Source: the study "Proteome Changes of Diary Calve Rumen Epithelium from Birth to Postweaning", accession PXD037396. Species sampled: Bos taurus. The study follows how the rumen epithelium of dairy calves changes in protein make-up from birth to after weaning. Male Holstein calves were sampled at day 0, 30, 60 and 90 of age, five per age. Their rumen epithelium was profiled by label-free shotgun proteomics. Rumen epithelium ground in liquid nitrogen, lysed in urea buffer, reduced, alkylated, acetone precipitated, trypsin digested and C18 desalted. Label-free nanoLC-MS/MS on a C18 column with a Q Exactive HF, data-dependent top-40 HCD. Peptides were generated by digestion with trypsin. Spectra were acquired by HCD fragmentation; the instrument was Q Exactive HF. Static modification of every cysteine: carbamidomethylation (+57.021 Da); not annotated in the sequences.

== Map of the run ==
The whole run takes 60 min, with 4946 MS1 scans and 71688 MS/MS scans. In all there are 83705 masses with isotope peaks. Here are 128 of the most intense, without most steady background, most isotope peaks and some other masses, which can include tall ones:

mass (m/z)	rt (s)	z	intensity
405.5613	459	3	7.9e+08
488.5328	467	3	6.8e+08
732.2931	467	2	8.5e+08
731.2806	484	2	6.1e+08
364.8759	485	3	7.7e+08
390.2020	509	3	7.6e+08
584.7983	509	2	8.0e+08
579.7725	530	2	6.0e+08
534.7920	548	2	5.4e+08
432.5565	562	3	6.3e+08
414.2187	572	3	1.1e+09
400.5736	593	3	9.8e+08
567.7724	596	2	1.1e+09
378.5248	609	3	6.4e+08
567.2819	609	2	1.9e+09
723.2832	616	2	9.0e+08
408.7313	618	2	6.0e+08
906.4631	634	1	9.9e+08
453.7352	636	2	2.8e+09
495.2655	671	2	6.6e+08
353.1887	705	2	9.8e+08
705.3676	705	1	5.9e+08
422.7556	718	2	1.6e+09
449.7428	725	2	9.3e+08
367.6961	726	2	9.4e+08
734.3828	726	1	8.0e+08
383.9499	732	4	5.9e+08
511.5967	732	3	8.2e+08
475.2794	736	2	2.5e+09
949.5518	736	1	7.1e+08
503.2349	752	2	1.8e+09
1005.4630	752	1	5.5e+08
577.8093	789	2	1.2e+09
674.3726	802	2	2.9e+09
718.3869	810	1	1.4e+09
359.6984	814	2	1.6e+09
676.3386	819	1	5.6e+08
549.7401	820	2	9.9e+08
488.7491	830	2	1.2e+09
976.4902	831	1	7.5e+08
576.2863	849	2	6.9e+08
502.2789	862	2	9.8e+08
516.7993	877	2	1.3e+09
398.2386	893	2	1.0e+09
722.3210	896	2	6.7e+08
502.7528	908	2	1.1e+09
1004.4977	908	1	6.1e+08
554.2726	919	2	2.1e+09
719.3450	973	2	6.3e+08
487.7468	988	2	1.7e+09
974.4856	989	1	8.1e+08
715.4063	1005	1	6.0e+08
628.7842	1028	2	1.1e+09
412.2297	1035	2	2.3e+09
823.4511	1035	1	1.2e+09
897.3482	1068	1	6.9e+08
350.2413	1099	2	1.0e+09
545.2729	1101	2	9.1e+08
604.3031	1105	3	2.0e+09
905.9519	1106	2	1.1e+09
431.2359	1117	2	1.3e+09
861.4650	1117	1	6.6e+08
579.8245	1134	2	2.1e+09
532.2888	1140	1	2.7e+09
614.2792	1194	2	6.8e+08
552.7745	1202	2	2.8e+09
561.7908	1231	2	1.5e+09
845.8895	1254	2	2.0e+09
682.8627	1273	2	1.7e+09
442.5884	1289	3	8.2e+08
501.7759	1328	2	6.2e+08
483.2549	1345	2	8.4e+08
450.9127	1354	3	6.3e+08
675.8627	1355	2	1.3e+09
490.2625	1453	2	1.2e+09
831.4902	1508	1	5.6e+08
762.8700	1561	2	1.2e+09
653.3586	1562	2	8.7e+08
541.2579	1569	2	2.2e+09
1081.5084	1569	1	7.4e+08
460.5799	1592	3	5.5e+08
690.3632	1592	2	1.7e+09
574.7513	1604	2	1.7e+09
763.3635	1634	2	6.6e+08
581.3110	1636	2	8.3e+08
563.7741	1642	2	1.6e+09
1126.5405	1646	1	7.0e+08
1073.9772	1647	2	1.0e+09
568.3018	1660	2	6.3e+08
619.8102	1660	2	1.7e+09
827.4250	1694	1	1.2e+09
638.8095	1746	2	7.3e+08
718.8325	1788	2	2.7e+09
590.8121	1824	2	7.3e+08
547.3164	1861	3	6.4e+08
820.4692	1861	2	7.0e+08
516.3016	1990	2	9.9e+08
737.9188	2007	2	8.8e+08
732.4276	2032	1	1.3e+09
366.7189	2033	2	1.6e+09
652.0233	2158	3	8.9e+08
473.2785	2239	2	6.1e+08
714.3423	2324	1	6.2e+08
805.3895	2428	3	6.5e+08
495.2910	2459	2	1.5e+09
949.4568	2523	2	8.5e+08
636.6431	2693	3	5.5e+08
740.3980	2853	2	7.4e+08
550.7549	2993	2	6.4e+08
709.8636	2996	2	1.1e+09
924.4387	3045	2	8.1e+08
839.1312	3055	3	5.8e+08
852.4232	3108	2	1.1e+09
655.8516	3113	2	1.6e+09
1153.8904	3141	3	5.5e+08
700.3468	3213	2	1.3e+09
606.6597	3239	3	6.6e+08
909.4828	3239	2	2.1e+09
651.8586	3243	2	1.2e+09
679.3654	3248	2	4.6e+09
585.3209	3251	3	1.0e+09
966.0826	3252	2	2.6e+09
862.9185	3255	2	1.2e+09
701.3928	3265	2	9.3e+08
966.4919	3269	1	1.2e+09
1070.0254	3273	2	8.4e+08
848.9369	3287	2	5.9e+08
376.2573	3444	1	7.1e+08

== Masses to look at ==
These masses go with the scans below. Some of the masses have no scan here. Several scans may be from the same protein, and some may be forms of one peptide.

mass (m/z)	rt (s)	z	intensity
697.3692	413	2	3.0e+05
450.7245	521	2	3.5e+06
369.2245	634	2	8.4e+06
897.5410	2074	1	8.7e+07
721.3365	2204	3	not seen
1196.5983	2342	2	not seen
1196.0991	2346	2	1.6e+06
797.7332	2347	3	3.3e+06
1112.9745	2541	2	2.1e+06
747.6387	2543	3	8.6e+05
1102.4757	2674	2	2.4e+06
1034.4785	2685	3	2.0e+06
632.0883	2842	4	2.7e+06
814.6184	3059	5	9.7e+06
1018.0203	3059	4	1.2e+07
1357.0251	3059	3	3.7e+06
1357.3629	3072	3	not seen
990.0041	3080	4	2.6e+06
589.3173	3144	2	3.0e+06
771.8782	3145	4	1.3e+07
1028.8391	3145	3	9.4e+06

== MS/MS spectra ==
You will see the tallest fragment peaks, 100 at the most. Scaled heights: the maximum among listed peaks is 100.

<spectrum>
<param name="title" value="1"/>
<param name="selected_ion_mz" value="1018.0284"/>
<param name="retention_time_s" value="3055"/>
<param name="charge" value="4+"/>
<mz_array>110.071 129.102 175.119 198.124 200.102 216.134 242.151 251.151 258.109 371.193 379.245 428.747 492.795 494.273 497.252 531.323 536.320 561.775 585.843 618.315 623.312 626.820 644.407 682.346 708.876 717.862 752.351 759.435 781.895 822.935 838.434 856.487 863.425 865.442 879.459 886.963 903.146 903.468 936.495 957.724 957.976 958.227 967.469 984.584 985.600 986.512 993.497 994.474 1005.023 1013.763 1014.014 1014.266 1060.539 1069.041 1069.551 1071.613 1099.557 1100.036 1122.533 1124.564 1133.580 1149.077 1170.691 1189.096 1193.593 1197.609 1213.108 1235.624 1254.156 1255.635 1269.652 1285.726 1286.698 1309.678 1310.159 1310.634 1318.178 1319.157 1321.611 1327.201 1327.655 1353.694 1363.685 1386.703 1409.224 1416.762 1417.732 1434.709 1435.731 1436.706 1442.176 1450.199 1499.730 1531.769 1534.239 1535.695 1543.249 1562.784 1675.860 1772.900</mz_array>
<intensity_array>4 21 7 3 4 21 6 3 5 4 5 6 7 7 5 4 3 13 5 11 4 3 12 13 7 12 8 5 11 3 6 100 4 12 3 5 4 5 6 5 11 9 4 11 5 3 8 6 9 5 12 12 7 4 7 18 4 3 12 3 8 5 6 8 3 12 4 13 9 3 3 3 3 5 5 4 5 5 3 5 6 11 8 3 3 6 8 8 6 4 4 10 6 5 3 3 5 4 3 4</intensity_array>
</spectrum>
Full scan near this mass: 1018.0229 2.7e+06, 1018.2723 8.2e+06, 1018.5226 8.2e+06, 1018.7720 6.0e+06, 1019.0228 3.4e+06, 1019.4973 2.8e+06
Proposed sequence: KLHDEEIQELQAQIQEQHVQIDMDVSKPDLTAALR [99%]
Explained peaks:
110.071: Imm-H
175.119: y1+
198.124: internal-SK-H2O
200.102: internal-QA
216.134: internal-SK
242.151: internal-IQ
251.151: internal-LH
258.109: internal-QE
371.193: internal-EIQ
379.245: b3+
428.747: y8++
492.795: y9++
494.273: b4+
497.252: b8++
531.323: y5+
561.775: b9++
585.843: y11++
618.315: b10++
623.312: b5+
644.407: y6+
682.346: b11++
708.876: y13++
717.862: b12++
752.351: b6+
759.435: y7+
781.895: b13++
822.935: y15++
838.434: b14++
856.487: y8+
865.442: b7+
886.963: y16++
936.495: y17++
957.724: y33++++
957.976: b16-H2O++
984.584: y9+
993.497: b8+
1005.023: y18++
1013.763: parent-NH3++++
1014.014: parent-NH3++++ isotope
1014.266: parent-NH3++++ 2nd isotope
1060.539: y19-NH3++
1069.041: y19++
1069.551: y19++ isotope
1071.613: y10+
1099.557: b18++
1122.533: b9+
1124.564: y20-H2O++
1133.580: y20++
1149.077: b19++
1170.691: y11+
1189.096: y21-NH3++
1197.609: y21++
1213.108: b20++
1235.624: b10+
1254.156: y22++
1269.652: b21++
1309.678: y23-NH3++
1318.178: y23++
1353.694: y24++
1363.685: b11+
1409.224: y25-NH3++
1416.762: y13+
1417.732: y25++
1434.709: b12+
1450.199: b24++
1499.730: b25++
1531.769: y14+
1534.239: b26-H2O++
1543.249: b26++
1562.784: b13+
1675.860: b14+
1772.900: y16+

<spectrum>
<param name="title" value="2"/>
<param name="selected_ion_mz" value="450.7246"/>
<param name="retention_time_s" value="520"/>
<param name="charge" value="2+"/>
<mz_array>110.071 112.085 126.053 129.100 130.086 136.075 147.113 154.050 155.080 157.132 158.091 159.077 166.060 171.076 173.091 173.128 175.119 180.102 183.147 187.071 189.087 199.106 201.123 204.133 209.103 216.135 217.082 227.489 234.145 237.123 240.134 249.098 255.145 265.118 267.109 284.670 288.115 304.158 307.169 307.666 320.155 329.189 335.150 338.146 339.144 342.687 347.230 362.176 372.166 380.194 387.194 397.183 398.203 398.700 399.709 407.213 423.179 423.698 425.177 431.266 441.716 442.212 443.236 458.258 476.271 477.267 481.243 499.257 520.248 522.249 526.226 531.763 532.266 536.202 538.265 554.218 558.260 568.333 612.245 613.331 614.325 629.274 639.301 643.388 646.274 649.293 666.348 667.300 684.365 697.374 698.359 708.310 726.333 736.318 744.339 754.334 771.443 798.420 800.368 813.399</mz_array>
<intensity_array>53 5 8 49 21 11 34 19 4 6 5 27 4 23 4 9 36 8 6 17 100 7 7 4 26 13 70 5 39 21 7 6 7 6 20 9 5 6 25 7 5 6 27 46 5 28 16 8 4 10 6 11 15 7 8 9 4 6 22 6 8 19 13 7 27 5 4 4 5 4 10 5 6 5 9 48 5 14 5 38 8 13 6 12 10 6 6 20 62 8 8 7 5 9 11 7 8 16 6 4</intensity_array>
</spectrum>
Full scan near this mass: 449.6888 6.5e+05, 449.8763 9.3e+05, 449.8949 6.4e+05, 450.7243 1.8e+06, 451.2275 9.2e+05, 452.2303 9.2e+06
Proposed sequence: RWDGGGPR [90%]
Explained peaks:
112.085: Imm-R-NH3
158.091: y1-NH3+
175.119: y1+
255.145: y2-NH3+
329.189: y3+
441.716: parent-H2O++
442.212: parent-NH3++
443.236: y5+
558.260: y6+
612.245: b6-NH3+
629.274: b6+
708.310: b7-H2O+
726.333: b7+
744.339: y7+

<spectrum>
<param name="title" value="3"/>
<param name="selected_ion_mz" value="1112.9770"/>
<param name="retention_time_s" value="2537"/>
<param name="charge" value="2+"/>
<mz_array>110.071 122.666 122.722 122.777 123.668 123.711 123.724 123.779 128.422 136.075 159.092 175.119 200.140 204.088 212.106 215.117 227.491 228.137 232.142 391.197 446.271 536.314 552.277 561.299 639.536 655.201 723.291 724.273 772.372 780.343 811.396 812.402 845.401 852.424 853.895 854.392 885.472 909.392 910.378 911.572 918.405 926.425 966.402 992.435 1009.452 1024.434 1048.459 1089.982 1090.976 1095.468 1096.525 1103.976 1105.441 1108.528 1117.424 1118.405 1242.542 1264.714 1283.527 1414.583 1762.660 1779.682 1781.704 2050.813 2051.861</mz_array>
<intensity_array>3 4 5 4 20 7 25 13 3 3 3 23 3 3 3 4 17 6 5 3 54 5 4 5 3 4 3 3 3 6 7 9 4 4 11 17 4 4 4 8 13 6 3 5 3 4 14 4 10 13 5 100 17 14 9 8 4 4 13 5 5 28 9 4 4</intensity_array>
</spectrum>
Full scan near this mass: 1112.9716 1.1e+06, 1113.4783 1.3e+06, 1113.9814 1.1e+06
Proposed sequence: unassigned

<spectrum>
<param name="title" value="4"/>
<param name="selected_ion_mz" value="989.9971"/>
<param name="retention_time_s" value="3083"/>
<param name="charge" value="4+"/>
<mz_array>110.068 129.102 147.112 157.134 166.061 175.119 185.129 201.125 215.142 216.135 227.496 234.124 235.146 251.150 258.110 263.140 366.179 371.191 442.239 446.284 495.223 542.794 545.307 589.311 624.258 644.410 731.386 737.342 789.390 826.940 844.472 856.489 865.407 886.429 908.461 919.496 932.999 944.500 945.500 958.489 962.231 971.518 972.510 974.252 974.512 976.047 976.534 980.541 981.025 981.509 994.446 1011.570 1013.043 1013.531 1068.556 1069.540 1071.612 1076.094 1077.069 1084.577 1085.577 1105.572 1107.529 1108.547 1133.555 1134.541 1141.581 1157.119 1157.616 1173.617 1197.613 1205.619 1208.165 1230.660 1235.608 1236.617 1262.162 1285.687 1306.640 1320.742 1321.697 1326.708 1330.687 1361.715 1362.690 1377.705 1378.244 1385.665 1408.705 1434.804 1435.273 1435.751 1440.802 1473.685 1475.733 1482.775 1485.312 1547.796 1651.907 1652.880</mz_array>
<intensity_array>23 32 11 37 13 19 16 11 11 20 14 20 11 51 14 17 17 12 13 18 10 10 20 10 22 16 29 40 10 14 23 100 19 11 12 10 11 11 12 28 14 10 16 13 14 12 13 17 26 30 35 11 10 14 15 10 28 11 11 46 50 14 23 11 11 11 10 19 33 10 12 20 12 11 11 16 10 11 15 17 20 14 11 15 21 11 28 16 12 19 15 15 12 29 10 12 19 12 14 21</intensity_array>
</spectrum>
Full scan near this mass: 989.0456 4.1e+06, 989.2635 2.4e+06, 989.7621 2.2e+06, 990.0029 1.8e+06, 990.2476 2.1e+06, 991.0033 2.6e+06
Relative to scan 1, the neutral mass is about 112.13 Da lighter. The peaks in common include that scan's y1+, y6+, y8+ and y10+.
Proposed sequence: LHDEEIQELQAQIQEQHVQIDM[Oxidation]DVSKPDLTAALR [99%]
Explained peaks:
175.119: y1+
251.150: b2+
366.179: b3+
371.191: internal-EIQ
495.223: b4+
624.258: b5+
644.410: y6+
737.342: b6+
856.489: y8+
865.407: b7+
944.500: y17++
981.025: y18-CH4SO++
994.446: b8+
1013.043: y18++
1068.556: y19-NH3++
1071.612: y10+
1077.069: y19++
1107.529: b9+
1141.581: y20++
1205.619: b20++
1235.608: b10+
1236.617: b10+ isotope
1262.162: y22++
1285.687: y12+
1306.640: b11+
1361.715: y24++
1547.796: b13+

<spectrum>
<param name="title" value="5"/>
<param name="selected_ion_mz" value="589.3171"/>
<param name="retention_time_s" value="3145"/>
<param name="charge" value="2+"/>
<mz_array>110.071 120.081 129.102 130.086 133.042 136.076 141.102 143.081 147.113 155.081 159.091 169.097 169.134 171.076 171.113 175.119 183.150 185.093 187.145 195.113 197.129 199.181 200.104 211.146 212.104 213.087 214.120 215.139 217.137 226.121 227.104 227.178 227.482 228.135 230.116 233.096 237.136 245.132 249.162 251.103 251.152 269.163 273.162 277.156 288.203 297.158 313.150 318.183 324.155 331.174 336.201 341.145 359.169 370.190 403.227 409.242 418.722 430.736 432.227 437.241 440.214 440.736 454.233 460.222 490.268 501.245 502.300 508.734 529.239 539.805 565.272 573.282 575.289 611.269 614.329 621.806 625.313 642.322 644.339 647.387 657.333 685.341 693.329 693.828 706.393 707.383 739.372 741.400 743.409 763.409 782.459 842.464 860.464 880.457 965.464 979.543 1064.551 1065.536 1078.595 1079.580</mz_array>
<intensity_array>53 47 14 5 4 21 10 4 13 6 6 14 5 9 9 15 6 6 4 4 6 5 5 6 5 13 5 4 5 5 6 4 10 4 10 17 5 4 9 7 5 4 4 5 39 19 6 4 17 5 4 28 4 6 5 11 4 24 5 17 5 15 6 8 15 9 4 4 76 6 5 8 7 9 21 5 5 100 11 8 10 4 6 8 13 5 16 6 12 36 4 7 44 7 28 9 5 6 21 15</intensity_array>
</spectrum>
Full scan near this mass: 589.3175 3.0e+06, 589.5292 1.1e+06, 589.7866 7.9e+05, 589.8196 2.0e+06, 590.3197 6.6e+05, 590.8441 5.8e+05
Proposed sequence: LGFPGGFVDLR [90%]
Explained peaks:
120.081: Imm-F
171.113: b2+
175.119: y1+
212.104: internal-PGG
288.203: y2+
318.183: b3+
359.169: internal-GFPG
403.227: y3+
430.736: y8++
502.300: y4+
706.393: y6+
763.409: y7+
860.464: y8+
1064.551: y10+

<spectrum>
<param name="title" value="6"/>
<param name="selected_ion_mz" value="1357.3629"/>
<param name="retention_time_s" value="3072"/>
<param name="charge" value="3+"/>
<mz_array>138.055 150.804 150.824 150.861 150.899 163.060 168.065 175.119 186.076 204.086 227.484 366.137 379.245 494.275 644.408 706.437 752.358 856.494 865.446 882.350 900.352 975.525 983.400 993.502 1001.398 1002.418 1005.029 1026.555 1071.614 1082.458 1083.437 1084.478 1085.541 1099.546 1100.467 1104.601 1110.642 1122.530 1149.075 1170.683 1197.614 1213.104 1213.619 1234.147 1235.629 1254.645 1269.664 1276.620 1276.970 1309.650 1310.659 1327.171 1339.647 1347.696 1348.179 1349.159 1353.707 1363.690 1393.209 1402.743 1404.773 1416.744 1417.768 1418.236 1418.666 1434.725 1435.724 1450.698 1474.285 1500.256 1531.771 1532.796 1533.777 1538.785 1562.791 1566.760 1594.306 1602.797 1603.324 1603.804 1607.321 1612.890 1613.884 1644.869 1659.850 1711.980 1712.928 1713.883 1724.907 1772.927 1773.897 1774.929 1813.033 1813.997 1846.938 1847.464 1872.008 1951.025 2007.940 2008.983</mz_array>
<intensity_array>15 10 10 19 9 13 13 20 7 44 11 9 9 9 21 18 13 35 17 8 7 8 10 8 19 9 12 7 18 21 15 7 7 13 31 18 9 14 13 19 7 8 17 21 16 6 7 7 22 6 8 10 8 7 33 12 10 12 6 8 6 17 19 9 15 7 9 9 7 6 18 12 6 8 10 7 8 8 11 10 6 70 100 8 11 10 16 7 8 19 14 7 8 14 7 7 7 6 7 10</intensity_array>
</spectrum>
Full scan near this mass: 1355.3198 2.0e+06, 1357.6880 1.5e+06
Proposed sequence: KLHDEEIQELQAQIQEQHVQIDMDVSKPDLTAALR selected as M+1 [99%]
Explained peaks:
175.119: y1+
379.245: b3+
494.275: b4+
644.408: y6+
752.358: b6+
856.494: y8+
865.446: b7+
993.502: b8+
1005.029: y18++
1071.614: y10+
1099.546: b18++
1122.530: b9+
1149.075: b19++
1170.683: y11+
1197.614: y21++
1213.104: b20++
1235.629: b10+
1269.664: b21++
1309.650: y23-NH3++
1327.171: b22++
1353.707: y24++
1363.690: b11+
1416.744: y13+
1434.725: b12+
1435.724: b12+ isotope
1474.285: y26++
1531.771: y14+
1538.785: y27++
1562.791: b13+
1594.306: y28-NH3++
1602.797: y28++
1607.321: b27++
1644.869: y15+
1772.927: y16+
1846.938: b32-H2O++
1872.008: y17+

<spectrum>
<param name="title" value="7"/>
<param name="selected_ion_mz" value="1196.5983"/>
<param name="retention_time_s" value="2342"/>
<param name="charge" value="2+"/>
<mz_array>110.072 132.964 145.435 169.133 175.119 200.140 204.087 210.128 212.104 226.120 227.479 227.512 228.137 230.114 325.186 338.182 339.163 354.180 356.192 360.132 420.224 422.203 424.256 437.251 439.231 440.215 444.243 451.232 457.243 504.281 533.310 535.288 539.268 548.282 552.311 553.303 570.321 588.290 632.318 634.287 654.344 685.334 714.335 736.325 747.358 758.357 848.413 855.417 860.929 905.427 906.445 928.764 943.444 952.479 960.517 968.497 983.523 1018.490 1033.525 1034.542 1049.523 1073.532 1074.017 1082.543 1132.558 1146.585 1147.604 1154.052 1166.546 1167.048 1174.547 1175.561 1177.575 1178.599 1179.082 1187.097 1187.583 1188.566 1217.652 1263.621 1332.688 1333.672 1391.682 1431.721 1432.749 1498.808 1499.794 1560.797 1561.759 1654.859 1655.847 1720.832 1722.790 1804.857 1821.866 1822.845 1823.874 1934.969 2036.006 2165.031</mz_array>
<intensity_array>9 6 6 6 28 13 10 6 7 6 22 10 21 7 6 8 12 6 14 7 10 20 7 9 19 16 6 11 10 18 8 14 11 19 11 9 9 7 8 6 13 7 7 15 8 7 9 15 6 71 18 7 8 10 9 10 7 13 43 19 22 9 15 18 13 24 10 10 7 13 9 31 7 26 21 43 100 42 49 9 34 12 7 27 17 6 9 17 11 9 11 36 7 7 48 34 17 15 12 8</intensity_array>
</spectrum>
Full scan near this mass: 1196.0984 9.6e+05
Proposed sequence: QVQTLTCEVDALKGTNESLER selected as M+1 [99%]
Explained peaks:
175.119: y1+
200.140: a2+
210.128: b2-H2O+
212.104: internal-QT-H2O
228.137: b2+
230.114: internal-QT
338.182: b3-H2O+
339.163: b3-NH3+
356.192: b3+
439.231: b4-H2O+
440.215: b4-NH3+
457.243: b4+
504.281: y4+
552.311: b5-H2O+
553.303: b5-NH3+
570.321: b5+
654.344: b6-NH3+
747.358: y6+
848.413: y7+
860.929: y15++
905.427: y8+
1018.490: y18++
1033.525: y9+
1073.532: y19-H2O++
1074.017: y19-NH3++
1082.543: y19++
1174.547: b10+
1187.097: parent-H2O++
1187.583: parent-NH3++
1217.652: y11+
1332.688: y12+
1431.721: y13+
1560.797: y14+
1720.832: y15+
1804.857: y16-NH3+
1821.866: y16+
1934.969: y17+
2036.006: y18+

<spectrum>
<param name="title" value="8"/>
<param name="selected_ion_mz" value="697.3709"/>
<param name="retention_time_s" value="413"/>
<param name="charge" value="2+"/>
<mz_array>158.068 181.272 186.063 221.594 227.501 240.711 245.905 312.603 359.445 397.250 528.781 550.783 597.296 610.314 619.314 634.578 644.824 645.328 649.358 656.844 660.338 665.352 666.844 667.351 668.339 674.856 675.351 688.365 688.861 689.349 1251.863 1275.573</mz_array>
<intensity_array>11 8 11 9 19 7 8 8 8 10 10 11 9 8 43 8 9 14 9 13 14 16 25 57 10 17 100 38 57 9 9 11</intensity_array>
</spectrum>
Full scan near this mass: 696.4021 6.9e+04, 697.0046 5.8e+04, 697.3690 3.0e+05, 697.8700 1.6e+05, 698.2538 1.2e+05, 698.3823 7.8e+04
Proposed sequence: not identified

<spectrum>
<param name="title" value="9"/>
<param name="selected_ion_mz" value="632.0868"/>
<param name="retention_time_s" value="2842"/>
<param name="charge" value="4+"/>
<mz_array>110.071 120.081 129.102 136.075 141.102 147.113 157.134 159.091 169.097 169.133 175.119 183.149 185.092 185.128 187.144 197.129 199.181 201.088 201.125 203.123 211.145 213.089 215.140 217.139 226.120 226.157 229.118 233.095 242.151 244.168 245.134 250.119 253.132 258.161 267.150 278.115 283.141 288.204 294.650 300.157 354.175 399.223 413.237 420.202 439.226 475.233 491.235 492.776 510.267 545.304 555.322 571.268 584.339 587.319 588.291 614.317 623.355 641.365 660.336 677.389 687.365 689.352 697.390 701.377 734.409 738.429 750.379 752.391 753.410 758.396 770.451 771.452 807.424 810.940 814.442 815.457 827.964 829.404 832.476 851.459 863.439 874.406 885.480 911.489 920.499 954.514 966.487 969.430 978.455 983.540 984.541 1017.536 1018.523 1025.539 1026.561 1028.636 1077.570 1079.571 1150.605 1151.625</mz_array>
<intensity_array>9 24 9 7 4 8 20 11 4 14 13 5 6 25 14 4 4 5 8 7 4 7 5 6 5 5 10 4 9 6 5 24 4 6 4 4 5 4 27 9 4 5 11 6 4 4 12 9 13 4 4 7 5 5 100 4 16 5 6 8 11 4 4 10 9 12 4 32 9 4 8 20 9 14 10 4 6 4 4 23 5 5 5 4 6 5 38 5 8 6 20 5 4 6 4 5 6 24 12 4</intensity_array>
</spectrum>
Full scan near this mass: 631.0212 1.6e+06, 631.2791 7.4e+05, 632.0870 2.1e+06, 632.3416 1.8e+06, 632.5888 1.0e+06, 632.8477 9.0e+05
Proposed sequence: VMDKLNLPKPQQIDFAVPANMR [99%]
Explained peaks:
120.081: Imm-F
175.119: y1+
203.123: a2+
283.141: internal-PAN
294.650: y5++
354.175: internal-PQQ
420.202: y3+
491.235: y4+
571.268: y5-NH3+
587.319: b5+
588.291: y5+
687.365: y6+
701.377: b6+
758.396: y7+
810.940: b14++
814.442: b7+
911.489: b8+
1017.536: y18-H2O++
1026.561: y18++

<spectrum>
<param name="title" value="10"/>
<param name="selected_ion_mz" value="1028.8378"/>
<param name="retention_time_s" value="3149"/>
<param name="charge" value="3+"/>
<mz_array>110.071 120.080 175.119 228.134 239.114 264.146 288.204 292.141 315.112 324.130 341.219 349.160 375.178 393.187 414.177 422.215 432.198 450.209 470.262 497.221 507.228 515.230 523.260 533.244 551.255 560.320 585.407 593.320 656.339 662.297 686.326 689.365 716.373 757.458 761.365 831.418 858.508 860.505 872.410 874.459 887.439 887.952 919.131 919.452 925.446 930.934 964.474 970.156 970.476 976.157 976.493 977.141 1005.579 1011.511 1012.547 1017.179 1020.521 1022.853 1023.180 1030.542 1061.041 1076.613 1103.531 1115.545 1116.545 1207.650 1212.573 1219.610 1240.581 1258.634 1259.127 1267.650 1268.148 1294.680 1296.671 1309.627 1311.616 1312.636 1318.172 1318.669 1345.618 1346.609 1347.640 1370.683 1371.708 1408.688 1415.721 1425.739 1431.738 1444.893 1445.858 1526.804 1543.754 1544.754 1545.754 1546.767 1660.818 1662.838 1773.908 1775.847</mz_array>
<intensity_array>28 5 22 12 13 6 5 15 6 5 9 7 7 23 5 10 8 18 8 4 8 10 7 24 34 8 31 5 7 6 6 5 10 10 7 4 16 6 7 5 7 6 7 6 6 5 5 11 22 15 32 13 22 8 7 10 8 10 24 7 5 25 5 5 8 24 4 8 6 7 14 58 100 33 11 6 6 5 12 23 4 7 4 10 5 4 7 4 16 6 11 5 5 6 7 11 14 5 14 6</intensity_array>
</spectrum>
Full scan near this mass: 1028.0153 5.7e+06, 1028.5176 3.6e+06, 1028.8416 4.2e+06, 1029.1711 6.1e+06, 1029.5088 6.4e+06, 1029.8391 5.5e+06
Proposed sequence: ASPGHTPGCVTFVLNDHSMAFTGDALLIR [99%]
Explained peaks:
110.071: Imm-H
120.080: Imm-F
175.119: y1+
228.134: a3+
239.114: internal-HT
288.204: y2+
292.141: internal-PGH
315.112: internal-PGC
393.187: internal-PGHT
422.215: a5+
432.198: b5-H2O+
450.209: b5+
515.230: internal-PGCVT
523.260: a6+
533.244: b11++
551.255: b6+
585.407: y5+
662.297: internal-PGCVTF
716.373: y13++
757.458: y7+
761.365: b15-NH3++
858.508: y8+
887.439: y16++
930.934: b18-NH3++
1005.579: y9+
1023.180: parent-NH3+++
1061.041: y19++
1076.613: y10+
1207.650: y11+
1258.634: y23-H2O++
1259.127: y23-NH3++
1267.650: y23++
1268.148: y23++ isotope
1294.680: y12+
1309.627: y24-NH3++
1311.616: b13+
1318.172: y24++
1318.669: y24++ isotope
1431.738: y13+
1546.767: y14+
1660.818: y15+
1773.908: y16+

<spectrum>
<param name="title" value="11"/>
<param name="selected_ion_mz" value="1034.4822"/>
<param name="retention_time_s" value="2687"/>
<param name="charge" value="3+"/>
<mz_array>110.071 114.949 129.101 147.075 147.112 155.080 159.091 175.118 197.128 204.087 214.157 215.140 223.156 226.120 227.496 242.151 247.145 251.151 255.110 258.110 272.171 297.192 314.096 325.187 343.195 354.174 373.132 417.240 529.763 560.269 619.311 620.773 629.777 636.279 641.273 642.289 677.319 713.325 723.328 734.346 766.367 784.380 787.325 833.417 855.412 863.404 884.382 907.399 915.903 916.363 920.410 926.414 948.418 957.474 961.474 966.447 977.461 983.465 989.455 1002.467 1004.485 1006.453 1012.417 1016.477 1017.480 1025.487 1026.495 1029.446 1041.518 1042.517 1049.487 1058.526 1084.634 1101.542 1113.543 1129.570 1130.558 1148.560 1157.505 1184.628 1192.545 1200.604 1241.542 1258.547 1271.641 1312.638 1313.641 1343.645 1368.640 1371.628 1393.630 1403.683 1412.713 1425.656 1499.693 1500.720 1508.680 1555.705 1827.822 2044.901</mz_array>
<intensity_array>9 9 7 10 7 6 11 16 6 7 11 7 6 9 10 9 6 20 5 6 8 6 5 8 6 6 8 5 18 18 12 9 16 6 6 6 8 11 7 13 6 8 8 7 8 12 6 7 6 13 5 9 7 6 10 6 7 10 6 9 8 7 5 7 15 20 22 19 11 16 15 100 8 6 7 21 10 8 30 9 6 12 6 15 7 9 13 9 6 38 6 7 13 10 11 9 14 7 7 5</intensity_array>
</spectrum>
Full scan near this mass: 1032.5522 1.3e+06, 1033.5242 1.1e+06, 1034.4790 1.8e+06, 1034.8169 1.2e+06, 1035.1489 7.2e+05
Proposed sequence: DRPSESDELQTIQEDSAAAPGAVDAMAAQK [99%]
Explained peaks:
129.101: y1-H2O+
147.112: y1+
226.120: internal-APG
255.110: b2-NH3+
325.187: internal-PGAV
343.195: internal-LQT
373.132: internal-QED
417.240: y4+
529.763: y11++
619.311: y6+
620.773: b11-H2O++
629.777: b11++
677.319: b12-H2O++
734.346: y7+
787.325: b7+
833.417: y8+
907.399: b16-NH3++
915.903: b16++
916.363: b8+
961.474: y10+
1012.417: b9-NH3+
1029.446: b9+
1041.518: y11-NH3+
1058.526: y11+
1129.570: y12+
1157.505: b10+
1200.604: y13+
1241.542: b11-NH3+
1258.547: b11+
1271.641: y14+
1343.645: a12+
1371.628: b12+
1499.693: b13+
Looks chimeric with: QIANSEGGYVWQVTDMNR (2+, m/z 1034.48): y1+ 175.118, b2+ 242.151, y5+ 636.279, y7+ 863.404, b9+ 920.410, y8+ 1049.487, y11+ 1368.640, y12+ 1425.656

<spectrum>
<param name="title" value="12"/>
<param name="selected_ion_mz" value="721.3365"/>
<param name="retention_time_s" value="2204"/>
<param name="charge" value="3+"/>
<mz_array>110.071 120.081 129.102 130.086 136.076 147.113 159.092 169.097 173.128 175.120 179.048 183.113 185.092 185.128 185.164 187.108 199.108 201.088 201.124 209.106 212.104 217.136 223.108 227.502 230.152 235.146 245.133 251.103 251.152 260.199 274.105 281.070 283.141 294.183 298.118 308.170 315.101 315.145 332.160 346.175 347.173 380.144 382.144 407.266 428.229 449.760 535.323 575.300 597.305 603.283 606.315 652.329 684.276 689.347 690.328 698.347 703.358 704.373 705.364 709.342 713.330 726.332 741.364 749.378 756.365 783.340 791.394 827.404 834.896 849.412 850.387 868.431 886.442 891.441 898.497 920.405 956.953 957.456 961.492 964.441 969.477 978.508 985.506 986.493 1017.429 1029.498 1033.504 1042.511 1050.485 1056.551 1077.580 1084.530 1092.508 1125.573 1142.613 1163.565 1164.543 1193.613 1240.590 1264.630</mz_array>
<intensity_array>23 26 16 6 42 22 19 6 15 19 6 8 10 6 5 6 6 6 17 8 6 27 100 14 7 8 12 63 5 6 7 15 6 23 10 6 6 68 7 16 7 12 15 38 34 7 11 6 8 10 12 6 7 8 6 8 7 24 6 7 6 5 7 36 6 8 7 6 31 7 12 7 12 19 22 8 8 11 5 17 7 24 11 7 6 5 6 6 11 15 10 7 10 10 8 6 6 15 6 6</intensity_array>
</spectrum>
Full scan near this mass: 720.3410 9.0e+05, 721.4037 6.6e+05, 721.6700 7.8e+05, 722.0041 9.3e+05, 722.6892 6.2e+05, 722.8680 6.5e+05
Proposed sequence: unassigned

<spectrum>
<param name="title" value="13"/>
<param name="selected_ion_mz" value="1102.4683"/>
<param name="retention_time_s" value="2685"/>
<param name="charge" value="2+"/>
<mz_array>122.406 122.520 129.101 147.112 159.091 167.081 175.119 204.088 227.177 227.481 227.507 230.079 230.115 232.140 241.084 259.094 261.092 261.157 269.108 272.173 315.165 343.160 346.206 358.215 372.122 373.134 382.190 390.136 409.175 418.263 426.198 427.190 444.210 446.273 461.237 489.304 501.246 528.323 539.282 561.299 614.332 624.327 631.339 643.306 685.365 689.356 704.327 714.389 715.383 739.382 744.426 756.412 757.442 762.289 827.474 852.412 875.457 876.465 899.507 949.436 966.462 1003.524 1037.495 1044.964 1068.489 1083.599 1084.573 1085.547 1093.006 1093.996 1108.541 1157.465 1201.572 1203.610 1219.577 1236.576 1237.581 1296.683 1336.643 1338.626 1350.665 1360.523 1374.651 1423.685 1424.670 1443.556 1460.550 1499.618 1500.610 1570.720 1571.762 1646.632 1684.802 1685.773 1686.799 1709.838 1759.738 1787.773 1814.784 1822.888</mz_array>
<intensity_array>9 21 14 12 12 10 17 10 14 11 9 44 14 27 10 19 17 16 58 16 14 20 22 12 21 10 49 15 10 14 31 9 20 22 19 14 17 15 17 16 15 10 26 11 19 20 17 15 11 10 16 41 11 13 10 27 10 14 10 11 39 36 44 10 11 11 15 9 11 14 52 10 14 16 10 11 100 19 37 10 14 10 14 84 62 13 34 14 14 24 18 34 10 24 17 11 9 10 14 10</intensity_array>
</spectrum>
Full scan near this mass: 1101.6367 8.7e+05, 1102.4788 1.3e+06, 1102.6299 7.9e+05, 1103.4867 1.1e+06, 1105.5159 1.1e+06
Proposed sequence: no reliable match

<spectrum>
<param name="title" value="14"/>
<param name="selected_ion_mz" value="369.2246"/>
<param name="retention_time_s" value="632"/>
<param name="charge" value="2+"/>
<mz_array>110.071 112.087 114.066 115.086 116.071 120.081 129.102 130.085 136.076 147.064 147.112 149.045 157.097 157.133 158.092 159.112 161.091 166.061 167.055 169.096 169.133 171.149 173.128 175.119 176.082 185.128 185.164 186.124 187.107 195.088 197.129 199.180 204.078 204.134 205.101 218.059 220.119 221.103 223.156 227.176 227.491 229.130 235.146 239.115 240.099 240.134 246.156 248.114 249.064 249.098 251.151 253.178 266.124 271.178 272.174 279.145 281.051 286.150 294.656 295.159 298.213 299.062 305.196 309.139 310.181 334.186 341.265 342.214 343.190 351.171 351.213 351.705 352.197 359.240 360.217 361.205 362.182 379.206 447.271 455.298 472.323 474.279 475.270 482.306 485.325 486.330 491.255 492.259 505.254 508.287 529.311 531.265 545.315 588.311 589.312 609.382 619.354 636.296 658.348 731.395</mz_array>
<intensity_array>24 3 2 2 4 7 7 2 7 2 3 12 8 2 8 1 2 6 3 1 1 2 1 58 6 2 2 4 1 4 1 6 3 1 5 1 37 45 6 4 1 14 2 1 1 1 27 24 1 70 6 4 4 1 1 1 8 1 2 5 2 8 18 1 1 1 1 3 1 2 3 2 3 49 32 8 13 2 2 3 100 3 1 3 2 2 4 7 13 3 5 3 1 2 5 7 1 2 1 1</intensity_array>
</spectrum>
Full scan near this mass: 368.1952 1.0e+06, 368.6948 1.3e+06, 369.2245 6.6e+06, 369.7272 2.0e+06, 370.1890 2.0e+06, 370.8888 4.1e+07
Proposed sequence: GAHLALR [80%]
Explained peaks:
110.071: Imm-H
112.087: Imm-R-NH3
157.133: internal-LA-CO
158.092: y1-NH3+
175.119: y1+
185.128: internal-LA
223.156: internal-HL-CO
248.114: b3-H2O+
251.151: internal-HL
266.124: b3+
271.178: y2-NH3+
298.213: internal-LAL
305.196: y5++
342.214: y3-NH3+
351.213: a4+
359.240: y3+
360.217: parent-H2O++
379.206: b4+
455.298: y4-NH3+
472.323: y4+
545.315: b6-H2O+
609.382: y5+

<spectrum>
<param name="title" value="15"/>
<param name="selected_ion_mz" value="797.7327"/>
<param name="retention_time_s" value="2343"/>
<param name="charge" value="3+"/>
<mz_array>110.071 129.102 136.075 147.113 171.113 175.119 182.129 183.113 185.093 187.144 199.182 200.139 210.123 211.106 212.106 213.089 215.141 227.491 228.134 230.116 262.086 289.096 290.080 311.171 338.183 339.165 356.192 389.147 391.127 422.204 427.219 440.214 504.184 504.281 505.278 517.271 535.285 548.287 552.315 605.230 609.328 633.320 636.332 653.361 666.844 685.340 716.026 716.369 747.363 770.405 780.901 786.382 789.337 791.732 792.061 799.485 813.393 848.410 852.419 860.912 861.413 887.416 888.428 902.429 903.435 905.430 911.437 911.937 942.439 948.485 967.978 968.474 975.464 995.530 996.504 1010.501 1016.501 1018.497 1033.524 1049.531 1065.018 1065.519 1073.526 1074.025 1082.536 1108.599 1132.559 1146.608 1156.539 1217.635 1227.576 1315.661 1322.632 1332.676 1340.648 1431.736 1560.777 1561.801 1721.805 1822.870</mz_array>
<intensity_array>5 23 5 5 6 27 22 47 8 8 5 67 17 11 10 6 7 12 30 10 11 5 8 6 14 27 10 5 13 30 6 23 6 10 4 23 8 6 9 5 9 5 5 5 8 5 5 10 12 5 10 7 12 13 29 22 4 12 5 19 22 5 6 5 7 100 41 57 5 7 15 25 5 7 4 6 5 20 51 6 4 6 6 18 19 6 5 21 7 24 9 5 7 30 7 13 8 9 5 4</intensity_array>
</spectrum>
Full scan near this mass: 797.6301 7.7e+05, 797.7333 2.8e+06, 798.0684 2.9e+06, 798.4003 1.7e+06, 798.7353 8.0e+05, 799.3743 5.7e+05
Proposed sequence: QVQTLTCEVDALKGTNESLER [99%]
Explained peaks:
175.119: y1+
187.144: internal-TL-CO
200.139: a2+
210.123: b2-H2O+
211.106: b2-NH3+
215.141: internal-TL
228.134: b2+
230.116: internal-QT
262.086: internal-TC
290.080: internal-CE
338.183: b3-H2O+
339.165: b3-NH3+
356.192: b3+
389.147: internal-CEV
391.127: internal-TCE
440.214: b4-NH3+
504.281: y4+
517.271: y9++
552.315: b5-H2O+
609.328: y11++
633.320: y5+
653.361: b6-H2O+
666.844: y12++
716.369: y13++
747.363: y6+
780.901: y14++
791.732: parent-H2O+++
792.061: parent-NH3+++
813.393: b7-H2O+
848.410: y7+
860.912: y15++
861.413: y15++ isotope
887.416: y8-H2O+
902.429: y16-H2O++
905.430: y8+
911.437: y16++
911.937: y16++ isotope
942.439: b8-H2O+
967.978: y17++
968.474: y17++ isotope
1016.501: y9-NH3+
1018.497: y18++
1033.524: y9+
1073.526: y19-H2O++
1074.025: y19-NH3++
1082.536: y19++
1146.608: y10+
1156.539: b10-H2O+
1217.635: y11+
1227.576: b11-H2O+
1315.661: y12-NH3+
1332.676: y12+
1340.648: b12-H2O+
1431.736: y13+
1560.777: y14+

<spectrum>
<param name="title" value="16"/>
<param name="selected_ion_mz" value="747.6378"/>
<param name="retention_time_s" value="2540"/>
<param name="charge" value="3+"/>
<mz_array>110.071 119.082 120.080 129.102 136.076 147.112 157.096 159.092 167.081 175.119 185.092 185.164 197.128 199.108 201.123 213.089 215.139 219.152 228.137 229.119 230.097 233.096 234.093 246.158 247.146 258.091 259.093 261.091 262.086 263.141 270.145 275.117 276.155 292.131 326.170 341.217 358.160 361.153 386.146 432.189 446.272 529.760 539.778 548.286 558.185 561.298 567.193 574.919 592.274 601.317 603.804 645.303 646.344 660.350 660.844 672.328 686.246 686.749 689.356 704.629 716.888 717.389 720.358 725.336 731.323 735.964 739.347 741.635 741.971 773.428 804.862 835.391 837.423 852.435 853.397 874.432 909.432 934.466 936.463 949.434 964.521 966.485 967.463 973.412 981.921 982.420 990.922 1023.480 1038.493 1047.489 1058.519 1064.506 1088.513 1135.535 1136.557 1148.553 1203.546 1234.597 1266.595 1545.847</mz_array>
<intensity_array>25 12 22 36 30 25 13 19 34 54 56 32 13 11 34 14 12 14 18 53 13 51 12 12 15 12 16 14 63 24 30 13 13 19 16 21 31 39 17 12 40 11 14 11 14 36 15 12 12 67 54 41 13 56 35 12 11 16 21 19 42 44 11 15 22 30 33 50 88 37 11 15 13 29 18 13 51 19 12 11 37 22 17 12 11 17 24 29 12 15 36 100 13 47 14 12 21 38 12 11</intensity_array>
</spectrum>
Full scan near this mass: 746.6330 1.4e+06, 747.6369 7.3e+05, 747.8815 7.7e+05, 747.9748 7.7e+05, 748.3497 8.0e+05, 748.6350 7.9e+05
Proposed sequence: EMEENFSVEAANYQDTIGR with a calcium ion in place of two protons (+37.947 Da) (unlocalised) [40%]
Explained peaks:
120.080: Imm-F
136.076: Imm-Y
175.119: y1+
233.096: a2+
261.091: b2+
446.272: y4+
561.298: y5+
672.328: y6-NH3+
689.356: y6+
704.629: y18+++
731.323: y13++
741.635: parent-H2O+++
741.971: parent-NH3+++
804.862: y14++
835.391: y7-NH3+
852.435: y7+
949.434: y8-NH3+
981.921: y17-H2O++
982.420: y17-NH3++
990.922: y17++

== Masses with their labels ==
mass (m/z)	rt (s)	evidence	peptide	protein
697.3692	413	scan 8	not assigned	-
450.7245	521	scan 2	RWDGGGPR	THUMPD1
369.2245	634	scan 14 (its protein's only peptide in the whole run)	GAHLALR (uncertain)	MON1A, if the peptide is right (rests on one peptide)
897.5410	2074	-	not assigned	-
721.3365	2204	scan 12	not assigned	-
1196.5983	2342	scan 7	QVQTLTCEVDALKGTNESLER selected as M+1	VIM
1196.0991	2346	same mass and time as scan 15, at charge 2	QVQTLTCEVDALKGTNESLER	VIM
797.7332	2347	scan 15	QVQTLTCEVDALKGTNESLER	VIM
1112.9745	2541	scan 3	not assigned	-
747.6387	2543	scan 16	EMEENFSVEAANYQDTIGR with a calcium ion in place of two protons (+37.947 Da); the site is not settled (only a guess)	VIM, if the peptide is right
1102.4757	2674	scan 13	not assigned	-
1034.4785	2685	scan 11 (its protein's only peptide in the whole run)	DRPSESDELQTIQEDSAAAPGAVDAMAAQK	MBP (rests on one peptide)
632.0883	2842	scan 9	VMDKLNLPKPQQIDFAVPANMR	ETHE1
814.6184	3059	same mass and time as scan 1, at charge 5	KLHDEEIQELQAQIQEQHVQIDMDVSKPDLTAALR	VIM
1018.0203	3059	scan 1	KLHDEEIQELQAQIQEQHVQIDMDVSKPDLTAALR	VIM
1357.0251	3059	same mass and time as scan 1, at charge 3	KLHDEEIQELQAQIQEQHVQIDMDVSKPDLTAALR	VIM
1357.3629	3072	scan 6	KLHDEEIQELQAQIQEQHVQIDMDVSKPDLTAALR selected as M+1	VIM
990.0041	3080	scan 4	LHDEEIQELQAQIQEQHVQIDM[Oxidation]DVSKPDLTAALR	VIM
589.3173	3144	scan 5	LGFPGGFVDLR	NUDT16
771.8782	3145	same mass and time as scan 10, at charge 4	ASPGHTPGCVTFVLNDHSMAFTGDALLIR	ETHE1
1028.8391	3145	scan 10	ASPGHTPGCVTFVLNDHSMAFTGDALLIR	ETHE1

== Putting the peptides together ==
- Scans 1, 4, 6, 7 and 15: 3 peptides of Vimentin (VIM, P48616). These scans cover residues 236-270 and 322-342 of its 466 residues. Scan 16 may belong here too.
- Scans 9 and 10: 2 peptides of Persulfide dioxygenase ETHE1, mitochondrial (ETHE1, Q3T094). These scans cover residues 131-159 and 225-246 of its 254 residues.